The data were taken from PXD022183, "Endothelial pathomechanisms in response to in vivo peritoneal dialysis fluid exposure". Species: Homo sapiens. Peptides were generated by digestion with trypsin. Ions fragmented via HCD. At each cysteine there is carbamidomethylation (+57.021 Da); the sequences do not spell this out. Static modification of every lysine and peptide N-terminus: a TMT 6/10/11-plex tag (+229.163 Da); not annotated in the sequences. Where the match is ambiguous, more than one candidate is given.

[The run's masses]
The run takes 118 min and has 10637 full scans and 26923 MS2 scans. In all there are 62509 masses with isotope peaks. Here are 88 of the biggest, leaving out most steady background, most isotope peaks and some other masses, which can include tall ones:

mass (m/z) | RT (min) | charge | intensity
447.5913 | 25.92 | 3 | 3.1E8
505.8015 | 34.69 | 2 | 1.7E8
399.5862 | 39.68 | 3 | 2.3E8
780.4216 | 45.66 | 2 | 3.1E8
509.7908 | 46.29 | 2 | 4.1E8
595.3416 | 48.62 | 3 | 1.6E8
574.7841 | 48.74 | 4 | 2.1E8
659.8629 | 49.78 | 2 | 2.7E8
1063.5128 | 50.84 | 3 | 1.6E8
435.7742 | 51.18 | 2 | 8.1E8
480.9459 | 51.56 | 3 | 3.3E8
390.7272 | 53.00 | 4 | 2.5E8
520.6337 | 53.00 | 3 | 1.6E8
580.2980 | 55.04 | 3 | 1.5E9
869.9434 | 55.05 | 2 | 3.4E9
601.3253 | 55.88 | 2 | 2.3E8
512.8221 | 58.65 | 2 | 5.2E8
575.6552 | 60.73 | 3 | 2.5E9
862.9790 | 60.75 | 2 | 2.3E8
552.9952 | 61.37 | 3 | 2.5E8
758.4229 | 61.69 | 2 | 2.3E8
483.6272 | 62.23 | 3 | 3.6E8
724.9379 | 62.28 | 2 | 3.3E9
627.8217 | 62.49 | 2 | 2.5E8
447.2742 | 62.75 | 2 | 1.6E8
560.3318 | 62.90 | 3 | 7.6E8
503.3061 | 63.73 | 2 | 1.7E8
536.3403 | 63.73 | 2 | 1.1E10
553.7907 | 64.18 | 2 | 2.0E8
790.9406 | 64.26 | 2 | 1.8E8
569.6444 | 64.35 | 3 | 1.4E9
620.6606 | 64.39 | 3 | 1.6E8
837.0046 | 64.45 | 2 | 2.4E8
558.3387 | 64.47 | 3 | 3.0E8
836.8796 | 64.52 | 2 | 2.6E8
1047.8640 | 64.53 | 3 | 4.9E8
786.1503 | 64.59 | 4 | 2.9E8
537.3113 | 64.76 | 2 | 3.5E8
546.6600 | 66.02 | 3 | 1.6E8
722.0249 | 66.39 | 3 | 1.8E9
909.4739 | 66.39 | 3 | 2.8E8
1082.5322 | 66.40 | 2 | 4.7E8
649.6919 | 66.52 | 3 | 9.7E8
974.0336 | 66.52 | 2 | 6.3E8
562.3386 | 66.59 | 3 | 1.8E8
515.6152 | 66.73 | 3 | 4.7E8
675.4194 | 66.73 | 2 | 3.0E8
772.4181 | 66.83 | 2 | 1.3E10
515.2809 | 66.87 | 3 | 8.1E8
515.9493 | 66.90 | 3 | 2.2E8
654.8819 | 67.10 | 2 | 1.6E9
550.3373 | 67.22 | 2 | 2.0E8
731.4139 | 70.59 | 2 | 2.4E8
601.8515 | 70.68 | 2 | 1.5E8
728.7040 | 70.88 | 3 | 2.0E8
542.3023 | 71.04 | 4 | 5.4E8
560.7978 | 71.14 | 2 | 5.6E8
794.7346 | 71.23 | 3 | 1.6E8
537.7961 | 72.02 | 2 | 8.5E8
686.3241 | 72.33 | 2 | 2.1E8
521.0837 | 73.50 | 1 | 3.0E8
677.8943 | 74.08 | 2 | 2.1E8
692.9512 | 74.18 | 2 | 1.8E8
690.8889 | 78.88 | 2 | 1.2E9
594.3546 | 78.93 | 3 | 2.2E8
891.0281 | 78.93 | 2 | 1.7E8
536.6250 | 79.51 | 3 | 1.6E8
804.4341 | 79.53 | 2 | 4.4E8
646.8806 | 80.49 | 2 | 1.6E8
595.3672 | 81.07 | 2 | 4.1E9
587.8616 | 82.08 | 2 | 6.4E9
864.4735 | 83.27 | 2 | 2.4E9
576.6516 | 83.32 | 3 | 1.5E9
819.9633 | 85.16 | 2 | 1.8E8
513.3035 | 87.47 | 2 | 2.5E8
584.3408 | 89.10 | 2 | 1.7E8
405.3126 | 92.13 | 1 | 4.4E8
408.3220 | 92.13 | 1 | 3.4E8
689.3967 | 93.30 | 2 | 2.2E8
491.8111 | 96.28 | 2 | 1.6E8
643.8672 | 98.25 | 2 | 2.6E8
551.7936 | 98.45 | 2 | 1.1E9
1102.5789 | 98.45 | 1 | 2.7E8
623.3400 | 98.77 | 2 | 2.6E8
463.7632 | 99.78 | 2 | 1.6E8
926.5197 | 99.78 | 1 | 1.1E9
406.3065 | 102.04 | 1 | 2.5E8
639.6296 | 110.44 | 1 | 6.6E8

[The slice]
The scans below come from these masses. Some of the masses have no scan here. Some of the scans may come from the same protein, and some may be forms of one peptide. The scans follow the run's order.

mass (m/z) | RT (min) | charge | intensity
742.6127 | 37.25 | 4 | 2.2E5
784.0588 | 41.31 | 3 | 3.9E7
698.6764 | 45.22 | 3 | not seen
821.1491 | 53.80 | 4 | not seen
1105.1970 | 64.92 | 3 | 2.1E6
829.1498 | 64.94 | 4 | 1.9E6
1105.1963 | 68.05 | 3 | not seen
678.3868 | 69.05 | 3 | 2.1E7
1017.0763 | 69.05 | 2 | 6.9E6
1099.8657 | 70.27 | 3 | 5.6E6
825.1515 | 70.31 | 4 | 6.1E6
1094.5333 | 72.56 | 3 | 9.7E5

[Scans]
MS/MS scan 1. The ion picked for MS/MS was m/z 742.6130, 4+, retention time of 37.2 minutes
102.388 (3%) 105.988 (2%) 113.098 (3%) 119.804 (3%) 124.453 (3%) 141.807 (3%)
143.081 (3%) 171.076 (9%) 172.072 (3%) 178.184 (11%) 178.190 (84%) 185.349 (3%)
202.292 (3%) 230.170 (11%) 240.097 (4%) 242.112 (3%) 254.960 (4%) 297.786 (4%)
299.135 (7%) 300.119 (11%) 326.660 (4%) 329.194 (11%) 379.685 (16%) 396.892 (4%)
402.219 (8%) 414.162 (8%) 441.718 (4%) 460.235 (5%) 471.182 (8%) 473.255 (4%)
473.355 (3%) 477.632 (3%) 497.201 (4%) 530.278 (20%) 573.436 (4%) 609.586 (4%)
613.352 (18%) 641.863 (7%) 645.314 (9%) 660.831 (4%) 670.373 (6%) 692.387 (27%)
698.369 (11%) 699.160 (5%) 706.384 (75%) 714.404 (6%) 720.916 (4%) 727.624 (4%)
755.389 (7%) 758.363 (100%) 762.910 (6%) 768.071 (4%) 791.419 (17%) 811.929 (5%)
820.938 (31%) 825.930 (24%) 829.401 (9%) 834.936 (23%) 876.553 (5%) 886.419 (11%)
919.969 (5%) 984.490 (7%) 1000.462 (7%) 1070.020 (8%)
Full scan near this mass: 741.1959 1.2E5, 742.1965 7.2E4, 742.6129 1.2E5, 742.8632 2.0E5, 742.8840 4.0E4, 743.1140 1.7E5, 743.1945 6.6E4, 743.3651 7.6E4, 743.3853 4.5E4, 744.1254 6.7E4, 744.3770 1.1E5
Assignment: GDAGPAGP[+15.9949]KGEP[+15.9949]GSP[+15.9949]GENGAP[+15.9949]GQMGPR (prob. 75%) or other (prob. 25%)
Interpreted peaks:
ion	m/z
y7	758.363
b11++	706.384
b14-H2O++	825.930
b14++	834.936
b4	530.278
b9++	613.352
b13++	791.419
y7++	379.685
b6	698.369
y9	886.419
int. GEP[+15.9949]	300.119
cleaved tag	230.170
y3	329.194
int. GP[+15.9949]	171.076
y8	829.401
y6	645.314
b19++	1070.020
b2	402.219
int. P[+15.9949]GEN	414.162
int. P[+15.9949]GENG	471.182
b7	755.389
b10++	641.863
int. P[+15.9949]GQ	299.135
y10	1000.462
b17++	984.490
a6	670.373
b12++	762.910
b16++	919.969
y4	460.235
b3	473.255
int. GP[+15.9949]-CO	143.081
int. NG	172.072
int. AGP[+15.9949]	242.112

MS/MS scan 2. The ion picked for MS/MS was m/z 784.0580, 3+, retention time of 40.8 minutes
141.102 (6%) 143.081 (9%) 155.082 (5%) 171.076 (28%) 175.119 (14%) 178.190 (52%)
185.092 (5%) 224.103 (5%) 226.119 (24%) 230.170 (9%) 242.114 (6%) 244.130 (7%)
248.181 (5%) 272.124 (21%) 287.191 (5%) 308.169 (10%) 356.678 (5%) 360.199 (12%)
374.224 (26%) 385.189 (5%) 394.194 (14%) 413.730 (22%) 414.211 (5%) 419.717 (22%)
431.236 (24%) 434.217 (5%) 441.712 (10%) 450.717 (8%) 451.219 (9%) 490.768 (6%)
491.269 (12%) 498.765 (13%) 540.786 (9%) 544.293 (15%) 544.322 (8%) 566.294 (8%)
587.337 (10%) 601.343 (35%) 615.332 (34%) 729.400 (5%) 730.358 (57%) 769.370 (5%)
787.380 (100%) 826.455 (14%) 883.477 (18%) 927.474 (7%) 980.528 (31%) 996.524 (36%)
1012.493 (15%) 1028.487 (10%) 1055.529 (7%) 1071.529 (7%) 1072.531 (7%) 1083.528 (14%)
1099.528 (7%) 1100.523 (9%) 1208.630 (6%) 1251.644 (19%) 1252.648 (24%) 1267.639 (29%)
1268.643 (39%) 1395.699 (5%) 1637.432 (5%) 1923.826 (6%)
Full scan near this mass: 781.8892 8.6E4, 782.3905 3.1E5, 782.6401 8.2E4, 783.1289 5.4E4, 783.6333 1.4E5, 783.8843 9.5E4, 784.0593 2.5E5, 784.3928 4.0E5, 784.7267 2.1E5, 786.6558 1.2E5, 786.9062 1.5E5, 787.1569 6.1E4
Assignment: GSP[+15.9949]GADGPAGAP[+15.9949]GTP[+15.9949]GPQGIAGQR (prob. 75%) or other (prob. 25%)
Interpreted peaks:
ion	m/z
b7	787.380
b6	730.358
y13 M+1	1268.643
y10	996.524
y6	601.343
b5	615.332
y13	1267.639
int. P[+15.9949]G	171.076
b2	374.224
y4	431.236
int. PQ	226.119
y8++	413.730
int. P[+15.9949]GT	272.124
y9	883.477
b4	544.293
b10	1012.493
y1	175.119
b11	1083.528
y8	826.455
y10++	498.765
y3	360.199
a5	587.337
int. P[+15.9949]G-CO	143.081
cleaved tag	230.170
y5	544.322
int. P[+15.9949]GPQGI	566.294
a11	1055.529
int. P[+15.9949]GA	242.114
int. GP	155.082
b7-H2O	769.370
b1	287.191
y7	729.400
int. AP[+15.9949]	185.092
y15	1395.699
y4-NH3	414.211

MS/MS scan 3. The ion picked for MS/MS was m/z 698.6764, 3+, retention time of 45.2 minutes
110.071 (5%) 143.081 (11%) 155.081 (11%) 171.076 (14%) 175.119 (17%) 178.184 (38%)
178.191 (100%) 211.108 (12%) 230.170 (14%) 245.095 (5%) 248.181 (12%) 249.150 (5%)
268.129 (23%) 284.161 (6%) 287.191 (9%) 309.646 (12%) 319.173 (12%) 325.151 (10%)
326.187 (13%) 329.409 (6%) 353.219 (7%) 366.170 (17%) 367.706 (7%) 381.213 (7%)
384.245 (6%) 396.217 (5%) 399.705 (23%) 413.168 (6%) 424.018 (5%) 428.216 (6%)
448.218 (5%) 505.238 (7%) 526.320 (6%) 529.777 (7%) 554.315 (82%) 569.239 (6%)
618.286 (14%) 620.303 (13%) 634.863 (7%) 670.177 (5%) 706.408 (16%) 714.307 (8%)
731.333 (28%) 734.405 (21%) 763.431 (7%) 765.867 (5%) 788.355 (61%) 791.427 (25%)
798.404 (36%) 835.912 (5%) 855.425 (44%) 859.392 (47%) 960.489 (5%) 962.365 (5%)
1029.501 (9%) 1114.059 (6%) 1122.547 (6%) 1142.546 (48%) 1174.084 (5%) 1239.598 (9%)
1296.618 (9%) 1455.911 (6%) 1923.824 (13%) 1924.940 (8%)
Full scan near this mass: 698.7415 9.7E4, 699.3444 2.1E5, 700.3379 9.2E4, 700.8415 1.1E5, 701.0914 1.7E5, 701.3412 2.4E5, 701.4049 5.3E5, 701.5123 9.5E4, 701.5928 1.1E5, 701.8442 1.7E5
Assignment: GPP[+15.9949]GPM[+15.9949]GPP[+15.9949]GLAGP[+15.9949]P[+15.9949]GESGR (prob. 65%) or GPP[+15.9949]GP[+15.9949]MGPP[+15.9949]GLAGP[+15.9949]P[+15.9949]GESGR (prob. 5%) or other (prob. 30%)
Same sequence; the site is what is uncertain.
Interpreted peaks for the first candidate:
ion	m/z
b4	554.315
y8	788.355
y12	1142.546
y9	859.392
b7	855.425
b6	798.404
y7	731.333
b7-CH4SO	791.427
int. PP[+15.9949]G	268.129
b6-CH4SO	734.405
y7++	366.170
y1	175.119
int. P[+15.9949]G	171.076
cleaved tag	230.170
y6	618.286
y13++	620.303
y6++	309.646
int. PP[+15.9949]	211.108
y3	319.173
int. GP	155.081
int. P[+15.9949]G-CO	143.081
int. GPP[+15.9949]G	325.151
b1	287.191
y11	1029.501
y14	1296.618
y13	1239.598
y7-NH3	714.307
y5	505.238
int. PP[+15.9949]GL	381.213
b10	1122.547
b2	384.245
int. P[+15.9949]P[+15.9949]GE	413.168
int. PP[+15.9949]GPM[+15.9949]G	569.239
int. P[+15.9949]GL	284.161
a4	526.320
int. PM[+15.9949]	245.095
y4	448.218

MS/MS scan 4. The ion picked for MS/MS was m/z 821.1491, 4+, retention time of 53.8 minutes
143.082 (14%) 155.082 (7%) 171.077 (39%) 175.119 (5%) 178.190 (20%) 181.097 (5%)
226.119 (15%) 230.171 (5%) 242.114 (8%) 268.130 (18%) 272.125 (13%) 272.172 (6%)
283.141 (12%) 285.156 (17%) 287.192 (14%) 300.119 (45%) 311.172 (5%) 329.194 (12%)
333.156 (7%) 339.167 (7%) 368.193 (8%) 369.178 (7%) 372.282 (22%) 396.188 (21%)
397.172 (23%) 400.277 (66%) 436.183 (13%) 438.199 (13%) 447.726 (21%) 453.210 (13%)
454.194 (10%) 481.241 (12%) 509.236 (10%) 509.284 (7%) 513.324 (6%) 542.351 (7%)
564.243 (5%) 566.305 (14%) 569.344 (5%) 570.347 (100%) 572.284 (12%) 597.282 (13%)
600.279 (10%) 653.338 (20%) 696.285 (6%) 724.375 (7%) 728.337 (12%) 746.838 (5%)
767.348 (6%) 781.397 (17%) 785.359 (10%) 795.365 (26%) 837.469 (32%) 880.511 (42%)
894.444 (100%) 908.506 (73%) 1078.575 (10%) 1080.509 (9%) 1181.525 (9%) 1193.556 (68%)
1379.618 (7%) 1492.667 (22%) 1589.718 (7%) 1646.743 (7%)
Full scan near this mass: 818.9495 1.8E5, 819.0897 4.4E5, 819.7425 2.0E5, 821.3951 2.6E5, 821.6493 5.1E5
Assignment: GLP[+15.9949]GPP[+15.9949]GAP[+15.9949]GPQGFQGPPGEPGEPGASGPMGPR (prob. 35%) or other (prob. 65%)
Interpreted peaks:
ion	m/z
b4	570.347
b8	908.506
b2	400.277
a8	880.511
b7	837.469
a2	372.282
int. P[+15.9949]GPQ	396.188
int. P[+15.9949]GP	268.130
int. PGA	226.119
b1	287.192
y6-NH3	597.282
int. P[+15.9949]GPQG	453.210
int. P[+15.9949]GPP[+15.9949]G	438.199
int. GPQ	283.141
y3	329.194
int. P[+15.9949]GPP[+15.9949]GA	509.236
int. P[+15.9949]GPQGF	600.279
b10	1078.575
int. P[+15.9949]GA	242.114
a4	542.351
int. PP[+15.9949]GA	339.167
int. QGF	333.156
b3	513.324
y2	272.172
cleaved tag	230.171
y1	175.119

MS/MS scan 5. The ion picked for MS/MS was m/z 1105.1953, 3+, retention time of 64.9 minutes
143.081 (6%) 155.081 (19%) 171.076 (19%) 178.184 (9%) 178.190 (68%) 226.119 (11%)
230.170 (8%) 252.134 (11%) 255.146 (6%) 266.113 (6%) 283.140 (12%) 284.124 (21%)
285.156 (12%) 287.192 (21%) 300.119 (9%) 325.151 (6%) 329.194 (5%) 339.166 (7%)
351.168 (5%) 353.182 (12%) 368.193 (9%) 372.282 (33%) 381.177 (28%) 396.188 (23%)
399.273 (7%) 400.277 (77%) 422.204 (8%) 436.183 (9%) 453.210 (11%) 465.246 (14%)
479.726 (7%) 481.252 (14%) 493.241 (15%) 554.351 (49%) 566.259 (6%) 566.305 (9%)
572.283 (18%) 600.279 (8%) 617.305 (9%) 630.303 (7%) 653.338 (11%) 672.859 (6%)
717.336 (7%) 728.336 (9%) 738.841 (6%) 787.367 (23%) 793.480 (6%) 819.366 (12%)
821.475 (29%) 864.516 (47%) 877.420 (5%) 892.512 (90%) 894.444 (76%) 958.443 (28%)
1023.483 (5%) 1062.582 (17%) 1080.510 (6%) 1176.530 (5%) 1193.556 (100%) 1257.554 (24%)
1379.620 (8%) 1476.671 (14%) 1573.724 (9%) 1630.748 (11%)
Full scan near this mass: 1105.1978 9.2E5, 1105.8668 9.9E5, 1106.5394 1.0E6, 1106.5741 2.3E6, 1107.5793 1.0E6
Assignment: GLPGPP[+15.9949]GAP[+15.9949]GPQGFQGPPGEP[+15.9949]GEP[+15.9949]GASGPM[+15.9949]GPR (prob. 25%) or GLPGPP[+15.9949]GAP[+15.9949]GPQGFQGPPGEP[+15.9949]GEP[+15.9949]GASGP[+15.9949]MGPR (prob. 10%) or other (prob. 65%)
Same sequence; the site is what is uncertain.
Interpreted peaks for the first candidate:
ion	m/z
y13-CH4SO	1193.556
b8	892.512
b2	400.277
y10-CH4SO	894.444
b4	554.351
a8	864.516
a2	372.282
b7	821.475
y10	958.443
int. PPGE	381.177
y13	1257.554
y17-CH4SO++	787.367
int. P[+15.9949]GPQ	396.188
int. PGE	284.124
b1	287.192
b10	1062.582
int. PGPP[+15.9949]GA	493.241
y16-CH4SO	1476.671
int. GPQ	283.140
y17++	819.366
int. P[+15.9949]GPQG	453.210
y7-CH4SO	653.338
int. PGP	252.134
y18-CH4SO	1630.748
int. GEP[+15.9949]	300.119
y6-CH4SO	566.305
y17-CH4SO	1573.724
int. P[+15.9949]GPQGF	600.279
cleaved tag	230.170
y15-CH4SO	1379.620
int. PGPP[+15.9949]G	422.204
y10++	479.726
y6	630.303
int. PP[+15.9949]GA	339.166
y7	717.336
a7	793.480
y12-CH4SO	1080.510
int. GPP[+15.9949]G	325.151
int. PGE-H2O	266.113
y2-NH3	255.146
y11-CH4SO	1023.483
y3	329.194

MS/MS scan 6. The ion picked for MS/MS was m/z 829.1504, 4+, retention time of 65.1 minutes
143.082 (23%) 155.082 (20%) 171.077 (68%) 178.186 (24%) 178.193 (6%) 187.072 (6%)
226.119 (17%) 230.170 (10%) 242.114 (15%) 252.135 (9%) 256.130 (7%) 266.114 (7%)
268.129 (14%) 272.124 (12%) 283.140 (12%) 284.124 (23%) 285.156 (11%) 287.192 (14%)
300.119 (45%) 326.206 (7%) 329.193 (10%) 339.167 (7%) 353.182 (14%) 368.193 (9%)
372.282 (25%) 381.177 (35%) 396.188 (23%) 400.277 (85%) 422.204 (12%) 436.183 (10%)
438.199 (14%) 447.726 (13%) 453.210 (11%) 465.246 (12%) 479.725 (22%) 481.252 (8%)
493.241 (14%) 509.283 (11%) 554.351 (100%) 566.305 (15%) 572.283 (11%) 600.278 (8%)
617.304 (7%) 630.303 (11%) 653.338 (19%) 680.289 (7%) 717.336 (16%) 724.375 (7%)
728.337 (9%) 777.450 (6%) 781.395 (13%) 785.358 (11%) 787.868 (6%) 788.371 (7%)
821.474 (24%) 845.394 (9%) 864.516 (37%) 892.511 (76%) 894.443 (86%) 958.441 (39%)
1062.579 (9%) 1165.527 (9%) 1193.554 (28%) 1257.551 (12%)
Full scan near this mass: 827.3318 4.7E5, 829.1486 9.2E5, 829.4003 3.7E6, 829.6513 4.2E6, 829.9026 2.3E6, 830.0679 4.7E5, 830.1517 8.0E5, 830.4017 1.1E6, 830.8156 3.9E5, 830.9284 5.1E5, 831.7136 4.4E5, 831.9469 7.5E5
Assignment: GLPGPP[+15.9949]GAP[+15.9949]GPQGFQGPPGEP[+15.9949]GEP[+15.9949]GASGPM[+15.9949]GPR (prob. 30%) or GLPGPP[+15.9949]GAP[+15.9949]GPQGFQGPPGEP[+15.9949]GEP[+15.9949]GASGP[+15.9949]MGPR (prob. 5%) or other (prob. 65%)
Same sequence; the site is what is uncertain.
Interpreted peaks for the first candidate:
ion	m/z
b4	554.351
y10-CH4SO	894.443
b2	400.277
b8	892.511
int. GEP[+15.9949]	300.119
y10	958.441
a8	864.516
int. PPGE	381.177
y13-CH4SO	1193.554
a2	372.282
b7	821.474
int. PGE	284.124
int. P[+15.9949]GPQ	396.188
y10++	479.725
y7-CH4SO	653.338
y7	717.336
y6-CH4SO	566.305
int. P[+15.9949]GA	242.114
int. PGPP[+15.9949]GA	493.241
b1	287.192
int. GPP[+15.9949]	268.129
y10-CH4SO++	447.726
y9-CH4SO	781.395
int. GPQ	283.140
y13	1257.551
int. PGPP[+15.9949]G	422.204
y6	630.303
int. P[+15.9949]GPQG	453.210
y5-CH4SO	509.283
y3	329.193
cleaved tag	230.170
y9	845.394
int. PGP	252.135
b10	1062.579
int. P[+15.9949]GPQGF	600.278
int. PP[+15.9949]GA	339.167
int. PGE-H2O	266.114
y8-CH4SO	724.375
y8	788.371

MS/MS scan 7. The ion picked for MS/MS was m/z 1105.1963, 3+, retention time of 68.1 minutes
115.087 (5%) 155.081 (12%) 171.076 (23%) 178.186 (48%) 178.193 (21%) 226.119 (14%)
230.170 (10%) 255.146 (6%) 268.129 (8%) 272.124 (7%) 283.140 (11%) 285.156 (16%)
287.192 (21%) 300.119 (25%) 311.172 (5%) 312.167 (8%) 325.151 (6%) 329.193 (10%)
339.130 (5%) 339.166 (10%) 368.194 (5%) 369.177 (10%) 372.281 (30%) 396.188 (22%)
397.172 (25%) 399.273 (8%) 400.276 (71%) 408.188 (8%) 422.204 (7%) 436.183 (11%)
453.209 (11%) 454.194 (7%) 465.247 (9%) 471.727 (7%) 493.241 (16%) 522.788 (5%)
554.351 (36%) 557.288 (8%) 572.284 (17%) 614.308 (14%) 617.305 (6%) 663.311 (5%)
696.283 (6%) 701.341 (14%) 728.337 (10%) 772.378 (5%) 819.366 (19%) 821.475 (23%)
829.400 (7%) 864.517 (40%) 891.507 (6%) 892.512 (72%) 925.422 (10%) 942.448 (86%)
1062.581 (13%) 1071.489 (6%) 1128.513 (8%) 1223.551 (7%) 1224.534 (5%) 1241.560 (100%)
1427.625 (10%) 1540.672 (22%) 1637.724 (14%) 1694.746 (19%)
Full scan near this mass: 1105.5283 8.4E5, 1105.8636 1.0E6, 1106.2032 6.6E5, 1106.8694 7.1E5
Assignment: GLPGPP[+15.9949]GAP[+15.9949]GPQGFQGPP[+15.9949]GEP[+15.9949]GEP[+15.9949]GASGPMGPR (prob. 65%) or other (prob. 35%)
Interpreted peaks:
ion	m/z
y13	1241.560
y10	942.448
b8	892.512
b2	400.276
a8	864.517
b4	554.351
a2	372.281
int. P[+15.9949]GE	300.119
int. PP[+15.9949]GE	397.172
int. P[+15.9949]G	171.076
b7	821.475
int. P[+15.9949]GPQ	396.188
y16	1540.672
b1	287.192
y17++	819.366
y18	1694.746
int. PGPP[+15.9949]GA	493.241
y7	701.341
y17	1637.724
y6	614.308
int. PQ	226.119
b10	1062.581
int. PG	155.081
int. GPQ	283.140
int. P[+15.9949]GPQG	453.209
y10-NH3	925.422
y3	329.193
cleaved tag	230.170
y15	1427.625
int. PP[+15.9949]GA	339.166
y5	557.288
y3-NH3	312.167
y12	1128.513
int. GPP[+15.9949]	268.129
y13-H2O	1223.551
y10++	471.727
int. PGPP[+15.9949]G	422.204
y9	829.400
y2-NH3	255.146
y11	1071.489
int. GPP[+15.9949]G	325.151
y8	772.378
y13-NH3	1224.534

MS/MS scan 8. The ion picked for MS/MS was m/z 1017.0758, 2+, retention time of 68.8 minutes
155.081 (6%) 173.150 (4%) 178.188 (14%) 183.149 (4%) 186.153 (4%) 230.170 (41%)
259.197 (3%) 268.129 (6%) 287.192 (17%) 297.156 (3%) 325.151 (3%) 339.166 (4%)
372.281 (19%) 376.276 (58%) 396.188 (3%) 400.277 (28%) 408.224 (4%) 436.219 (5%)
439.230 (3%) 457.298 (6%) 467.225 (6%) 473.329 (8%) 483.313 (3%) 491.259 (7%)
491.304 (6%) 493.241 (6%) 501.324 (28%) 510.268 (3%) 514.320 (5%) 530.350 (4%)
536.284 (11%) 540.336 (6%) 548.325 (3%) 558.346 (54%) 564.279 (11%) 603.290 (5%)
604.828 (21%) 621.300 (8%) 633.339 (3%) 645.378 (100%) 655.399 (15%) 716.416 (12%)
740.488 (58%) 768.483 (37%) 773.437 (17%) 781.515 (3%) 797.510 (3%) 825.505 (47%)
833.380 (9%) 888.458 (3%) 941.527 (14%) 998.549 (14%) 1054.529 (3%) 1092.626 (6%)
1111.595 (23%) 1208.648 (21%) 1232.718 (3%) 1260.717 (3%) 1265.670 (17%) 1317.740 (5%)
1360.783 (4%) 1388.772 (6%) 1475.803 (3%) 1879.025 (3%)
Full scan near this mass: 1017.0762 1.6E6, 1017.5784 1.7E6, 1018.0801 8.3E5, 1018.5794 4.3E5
Assignment: GLTGPIGPP[+15.9949]GPAGAPGDK (prob. 90%)
Interpreted peaks:
ion	m/z
y4	645.378
y1	376.276
a6	740.488
b4	558.346
b7	825.505
cleaved tag	230.170
b6	768.483
b3	501.324
b2	400.277
y10	1111.595
y11++	604.828
y11	1208.648
a2	372.281
b1	287.192
y6	773.437
y12	1265.670
b5	655.399
y8	941.527
y9	998.549
y5	716.416
a3	473.329
b10	1092.626
y2	491.304
int. PP[+15.9949]GPAG	493.241
b14	1388.772
int. GP	155.081
int. GPP[+15.9949]	268.129
int. P[+15.9949]GPAGA	467.225
b4-H2O	540.336
int. PP[+15.9949]GPA	436.219
b13	1317.740
a14	1360.783
a4	530.350
int. P[+15.9949]GPA	339.166
a7	797.510
y12++	633.339
int. P[+15.9949]GPAG	396.188
a1	259.197
b12	1260.717
y3	548.325
int. GPP[+15.9949]G	325.151
y14	1475.803
int. PAGA	297.156
b3-H2O	483.313
a12	1232.718

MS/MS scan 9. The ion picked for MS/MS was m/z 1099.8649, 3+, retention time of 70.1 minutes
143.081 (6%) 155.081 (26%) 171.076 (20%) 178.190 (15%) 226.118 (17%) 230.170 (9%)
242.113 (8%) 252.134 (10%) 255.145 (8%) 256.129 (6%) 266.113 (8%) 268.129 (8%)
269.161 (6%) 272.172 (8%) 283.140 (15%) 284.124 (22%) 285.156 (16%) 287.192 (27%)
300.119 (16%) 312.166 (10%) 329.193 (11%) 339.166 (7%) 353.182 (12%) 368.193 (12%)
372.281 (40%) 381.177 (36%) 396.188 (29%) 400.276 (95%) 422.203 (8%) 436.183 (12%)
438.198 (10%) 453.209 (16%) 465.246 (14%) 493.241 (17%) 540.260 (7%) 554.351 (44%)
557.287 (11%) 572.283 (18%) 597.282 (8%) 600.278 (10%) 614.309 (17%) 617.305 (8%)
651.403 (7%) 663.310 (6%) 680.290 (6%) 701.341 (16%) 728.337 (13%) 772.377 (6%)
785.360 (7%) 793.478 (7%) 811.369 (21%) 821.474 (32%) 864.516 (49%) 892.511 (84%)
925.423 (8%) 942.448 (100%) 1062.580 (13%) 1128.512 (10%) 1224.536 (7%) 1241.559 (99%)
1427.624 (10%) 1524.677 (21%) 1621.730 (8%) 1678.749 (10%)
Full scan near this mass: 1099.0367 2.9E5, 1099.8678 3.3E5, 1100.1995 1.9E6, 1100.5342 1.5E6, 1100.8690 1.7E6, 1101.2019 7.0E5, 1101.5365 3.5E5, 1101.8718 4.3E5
Assignment: GLPGPP[+15.9949]GAP[+15.9949]GPQGFQGPPGEP[+15.9949]GEP[+15.9949]GASGPMGPR (prob. 75%) or other (prob. 25%)
Interpreted peaks:
ion	m/z
y10	942.448
y13	1241.559
b2	400.276
b8	892.511
a8	864.516
b4	554.351
a2	372.281
int. PPGE	381.177
b7	821.474
int. P[+15.9949]GPQ	396.188
b1	287.192
int. PG	155.081
int. PGE	284.124
y17++	811.369
y16	1524.677
int. P[+15.9949]G	171.076
int. PQ	226.118
int. PGPP[+15.9949]GA	493.241
y6	614.309
int. GEP[+15.9949]	300.119
int. P[+15.9949]GPQG	453.209
y7	701.341
int. GPQ	283.140
b10	1062.580
y5	557.287
y3	329.193
int. P[+15.9949]GPQGF	600.278
y15	1427.624
y3-NH3	312.166
int. PGP	252.134
y18	1678.749
y12	1128.512
cleaved tag	230.170
y17	1621.730
int. PGPP[+15.9949]G	422.203
y2-NH3	255.145
y10-NH3	925.423
int. PGE-H2O	266.113
int. P[+15.9949]GA	242.113
y6-NH3	597.282
int. GPP[+15.9949]	268.129
y2	272.172
y5-NH3	540.260
b5	651.403
int. PP[+15.9949]GA	339.166
a7	793.478
y13-NH3	1224.536
y8	772.377
int. P[+15.9949]G-CO	143.081

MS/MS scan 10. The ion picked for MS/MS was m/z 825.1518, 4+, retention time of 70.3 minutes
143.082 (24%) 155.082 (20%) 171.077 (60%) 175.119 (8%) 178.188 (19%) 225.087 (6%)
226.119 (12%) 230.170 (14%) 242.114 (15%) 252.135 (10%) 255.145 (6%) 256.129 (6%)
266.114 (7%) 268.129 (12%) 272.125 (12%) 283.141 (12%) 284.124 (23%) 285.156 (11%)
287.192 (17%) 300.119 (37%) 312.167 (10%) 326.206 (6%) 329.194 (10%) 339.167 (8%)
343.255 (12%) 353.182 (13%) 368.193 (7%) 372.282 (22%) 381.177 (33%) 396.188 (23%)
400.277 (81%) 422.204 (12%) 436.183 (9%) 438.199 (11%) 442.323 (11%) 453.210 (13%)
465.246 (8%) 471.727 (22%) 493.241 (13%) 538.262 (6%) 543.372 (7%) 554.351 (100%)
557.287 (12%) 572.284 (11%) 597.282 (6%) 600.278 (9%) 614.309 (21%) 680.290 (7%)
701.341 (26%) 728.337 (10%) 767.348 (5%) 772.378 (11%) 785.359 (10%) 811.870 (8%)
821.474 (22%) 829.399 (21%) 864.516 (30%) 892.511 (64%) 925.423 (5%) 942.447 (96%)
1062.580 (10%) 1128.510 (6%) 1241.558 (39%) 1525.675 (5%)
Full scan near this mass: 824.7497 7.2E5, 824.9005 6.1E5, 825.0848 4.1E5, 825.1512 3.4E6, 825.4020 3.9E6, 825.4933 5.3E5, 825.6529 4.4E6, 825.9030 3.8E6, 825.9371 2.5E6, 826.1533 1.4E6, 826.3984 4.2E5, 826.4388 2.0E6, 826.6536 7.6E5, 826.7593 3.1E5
Assignment: GLPGPP[+15.9949]GAP[+15.9949]GPQGFQGPPGEP[+15.9949]GEP[+15.9949]GASGPMGPR (prob. 70%) or other (prob. 30%)
Interpreted peaks:
ion	m/z
b4	554.351
y10	942.447
b2	400.277
b8	892.511
int. P[+15.9949]G	171.077
y13	1241.558
int. GEP[+15.9949]	300.119
int. PPGE	381.177
a8	864.516
y7	701.341
int. P[+15.9949]G-CO	143.082
int. P[+15.9949]GPQ	396.188
int. PGE	284.124
y10++	471.727
a2	372.282
b7	821.474
y9	829.399
y6	614.309
int. PG	155.082
b1	287.192
int. P[+15.9949]GA	242.114
cleaved tag	230.170
int. P[+15.9949]GPQG	453.210
int. PGPP[+15.9949]GA	493.241
int. GPP[+15.9949]	268.129
y5	557.287
int. PQ	226.119
int. PGPP[+15.9949]G	422.204
int. GPQ	283.141
y8	772.378
y3-NH3	312.167
y3	329.194
b10	1062.580
int. PGP	252.135
int. P[+15.9949]GPQGF	600.278
int. PP[+15.9949]GA	339.167
y1	175.119
int. PGE-H2O	266.114
y2-NH3	255.145
y12	1128.510
y6-NH3	597.282
y10-NH3	925.423

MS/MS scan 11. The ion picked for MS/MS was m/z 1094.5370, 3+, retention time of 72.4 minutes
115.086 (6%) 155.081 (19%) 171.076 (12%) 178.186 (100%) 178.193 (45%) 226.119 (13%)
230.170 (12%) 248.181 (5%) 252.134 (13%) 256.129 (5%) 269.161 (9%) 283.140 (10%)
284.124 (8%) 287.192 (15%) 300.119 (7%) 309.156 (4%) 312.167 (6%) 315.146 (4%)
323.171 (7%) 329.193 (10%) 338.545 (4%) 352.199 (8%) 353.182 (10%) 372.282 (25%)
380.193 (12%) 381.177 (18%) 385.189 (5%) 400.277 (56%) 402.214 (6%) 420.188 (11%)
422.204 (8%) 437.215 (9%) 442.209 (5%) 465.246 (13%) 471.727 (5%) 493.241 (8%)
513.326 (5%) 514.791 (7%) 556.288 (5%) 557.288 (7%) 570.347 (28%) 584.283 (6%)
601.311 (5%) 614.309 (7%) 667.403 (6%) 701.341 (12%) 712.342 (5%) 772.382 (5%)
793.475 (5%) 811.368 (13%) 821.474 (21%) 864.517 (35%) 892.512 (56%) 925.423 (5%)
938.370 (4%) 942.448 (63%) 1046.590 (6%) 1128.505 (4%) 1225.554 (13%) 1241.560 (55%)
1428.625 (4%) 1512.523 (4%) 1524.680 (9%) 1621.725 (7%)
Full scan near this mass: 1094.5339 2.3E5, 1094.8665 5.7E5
Assignment: GLP[+15.9949]GPPGAPGPQGFQGPPGEP[+15.9949]GEP[+15.9949]GASGPMGPR (prob. 65%) or GLP[+15.9949]GPPGAPGPQGFQGPP[+15.9949]GEPGEP[+15.9949]GASGPMGPR (prob. 5%) or other (prob. 30%)
Same sequence; the site is what is uncertain.
Interpreted peaks for the first candidate:
ion	m/z
y10	942.448
b2	400.277
b8	892.512
y13	1241.560
a8	864.517
b4	570.347
a2	372.282
b7	821.474
int. GP	155.081
int. PPGE	381.177
b1	287.192
int. GPP	252.134
y17++	811.368
int. PQ	226.119
y7	701.341
int. P[+15.9949]G	171.076
cleaved tag	230.170
int. PGPQ	380.193
y3	329.193
int. GPQ	283.140
y16	1524.680
int. PGPQG	437.215
int. P[+15.9949]GPPGA	493.241
int. PGE	284.124
int. P[+15.9949]GPPG	422.204
int. PPGA	323.171
y5	557.288
int. GEP[+15.9949]	300.119
y6	614.309
y17	1621.725
b5	667.403
int. PGPQGF	584.283
b10	1046.590
y3-NH3	312.167
b3	513.326
y10++	471.727
y10-NH3	925.423
a7	793.475
y8	772.382
int. GPPG	309.156
y12	1128.505

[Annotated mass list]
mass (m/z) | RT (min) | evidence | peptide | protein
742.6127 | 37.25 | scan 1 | GDAGPAGP[+15.9949]KGEP[+15.9949]GSP[+15.9949]GENGAP[+15.9949]GQMGPR (uncertain) | COL1A1, if the peptide is right
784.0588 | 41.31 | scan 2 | GSP[+15.9949]GADGPAGAP[+15.9949]GTP[+15.9949]GPQGIAGQR (uncertain) | COL1A1, if the peptide is right
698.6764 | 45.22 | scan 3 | GPP[+15.9949]GPM[+15.9949]GPP[+15.9949]GLAGP[+15.9949]P[+15.9949]GESGR (uncertain) | COL1A1, if the peptide is right
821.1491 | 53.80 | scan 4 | GLP[+15.9949]GPP[+15.9949]GAP[+15.9949]GPQGFQGPPGEPGEPGASGPMGPR (only a guess) | COL1A1, if the peptide is right
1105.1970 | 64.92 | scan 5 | GLPGPP[+15.9949]GAP[+15.9949]GPQGFQGPPGEP[+15.9949]GEP[+15.9949]GASGPM[+15.9949]GPR (only a guess) | COL1A1, if the peptide is right
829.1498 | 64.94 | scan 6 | GLPGPP[+15.9949]GAP[+15.9949]GPQGFQGPPGEP[+15.9949]GEP[+15.9949]GASGPM[+15.9949]GPR (only a guess) | COL1A1, if the peptide is right
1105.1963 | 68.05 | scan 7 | GLPGPP[+15.9949]GAP[+15.9949]GPQGFQGPP[+15.9949]GEP[+15.9949]GEP[+15.9949]GASGPMGPR (uncertain) | COL1A1, if the peptide is right
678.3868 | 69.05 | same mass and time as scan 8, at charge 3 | GLTGPIGPP[+15.9949]GPAGAPGDK | COL1A1
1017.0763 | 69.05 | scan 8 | GLTGPIGPP[+15.9949]GPAGAPGDK | COL1A1
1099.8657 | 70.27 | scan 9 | GLPGPP[+15.9949]GAP[+15.9949]GPQGFQGPPGEP[+15.9949]GEP[+15.9949]GASGPMGPR (uncertain) | COL1A1, if the peptide is right
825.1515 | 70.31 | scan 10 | GLPGPP[+15.9949]GAP[+15.9949]GPQGFQGPPGEP[+15.9949]GEP[+15.9949]GASGPMGPR (uncertain) | COL1A1, if the peptide is right
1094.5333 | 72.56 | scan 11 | GLP[+15.9949]GPPGAPGPQGFQGPPGEP[+15.9949]GEP[+15.9949]GASGPMGPR (uncertain) | COL1A1, if the peptide is right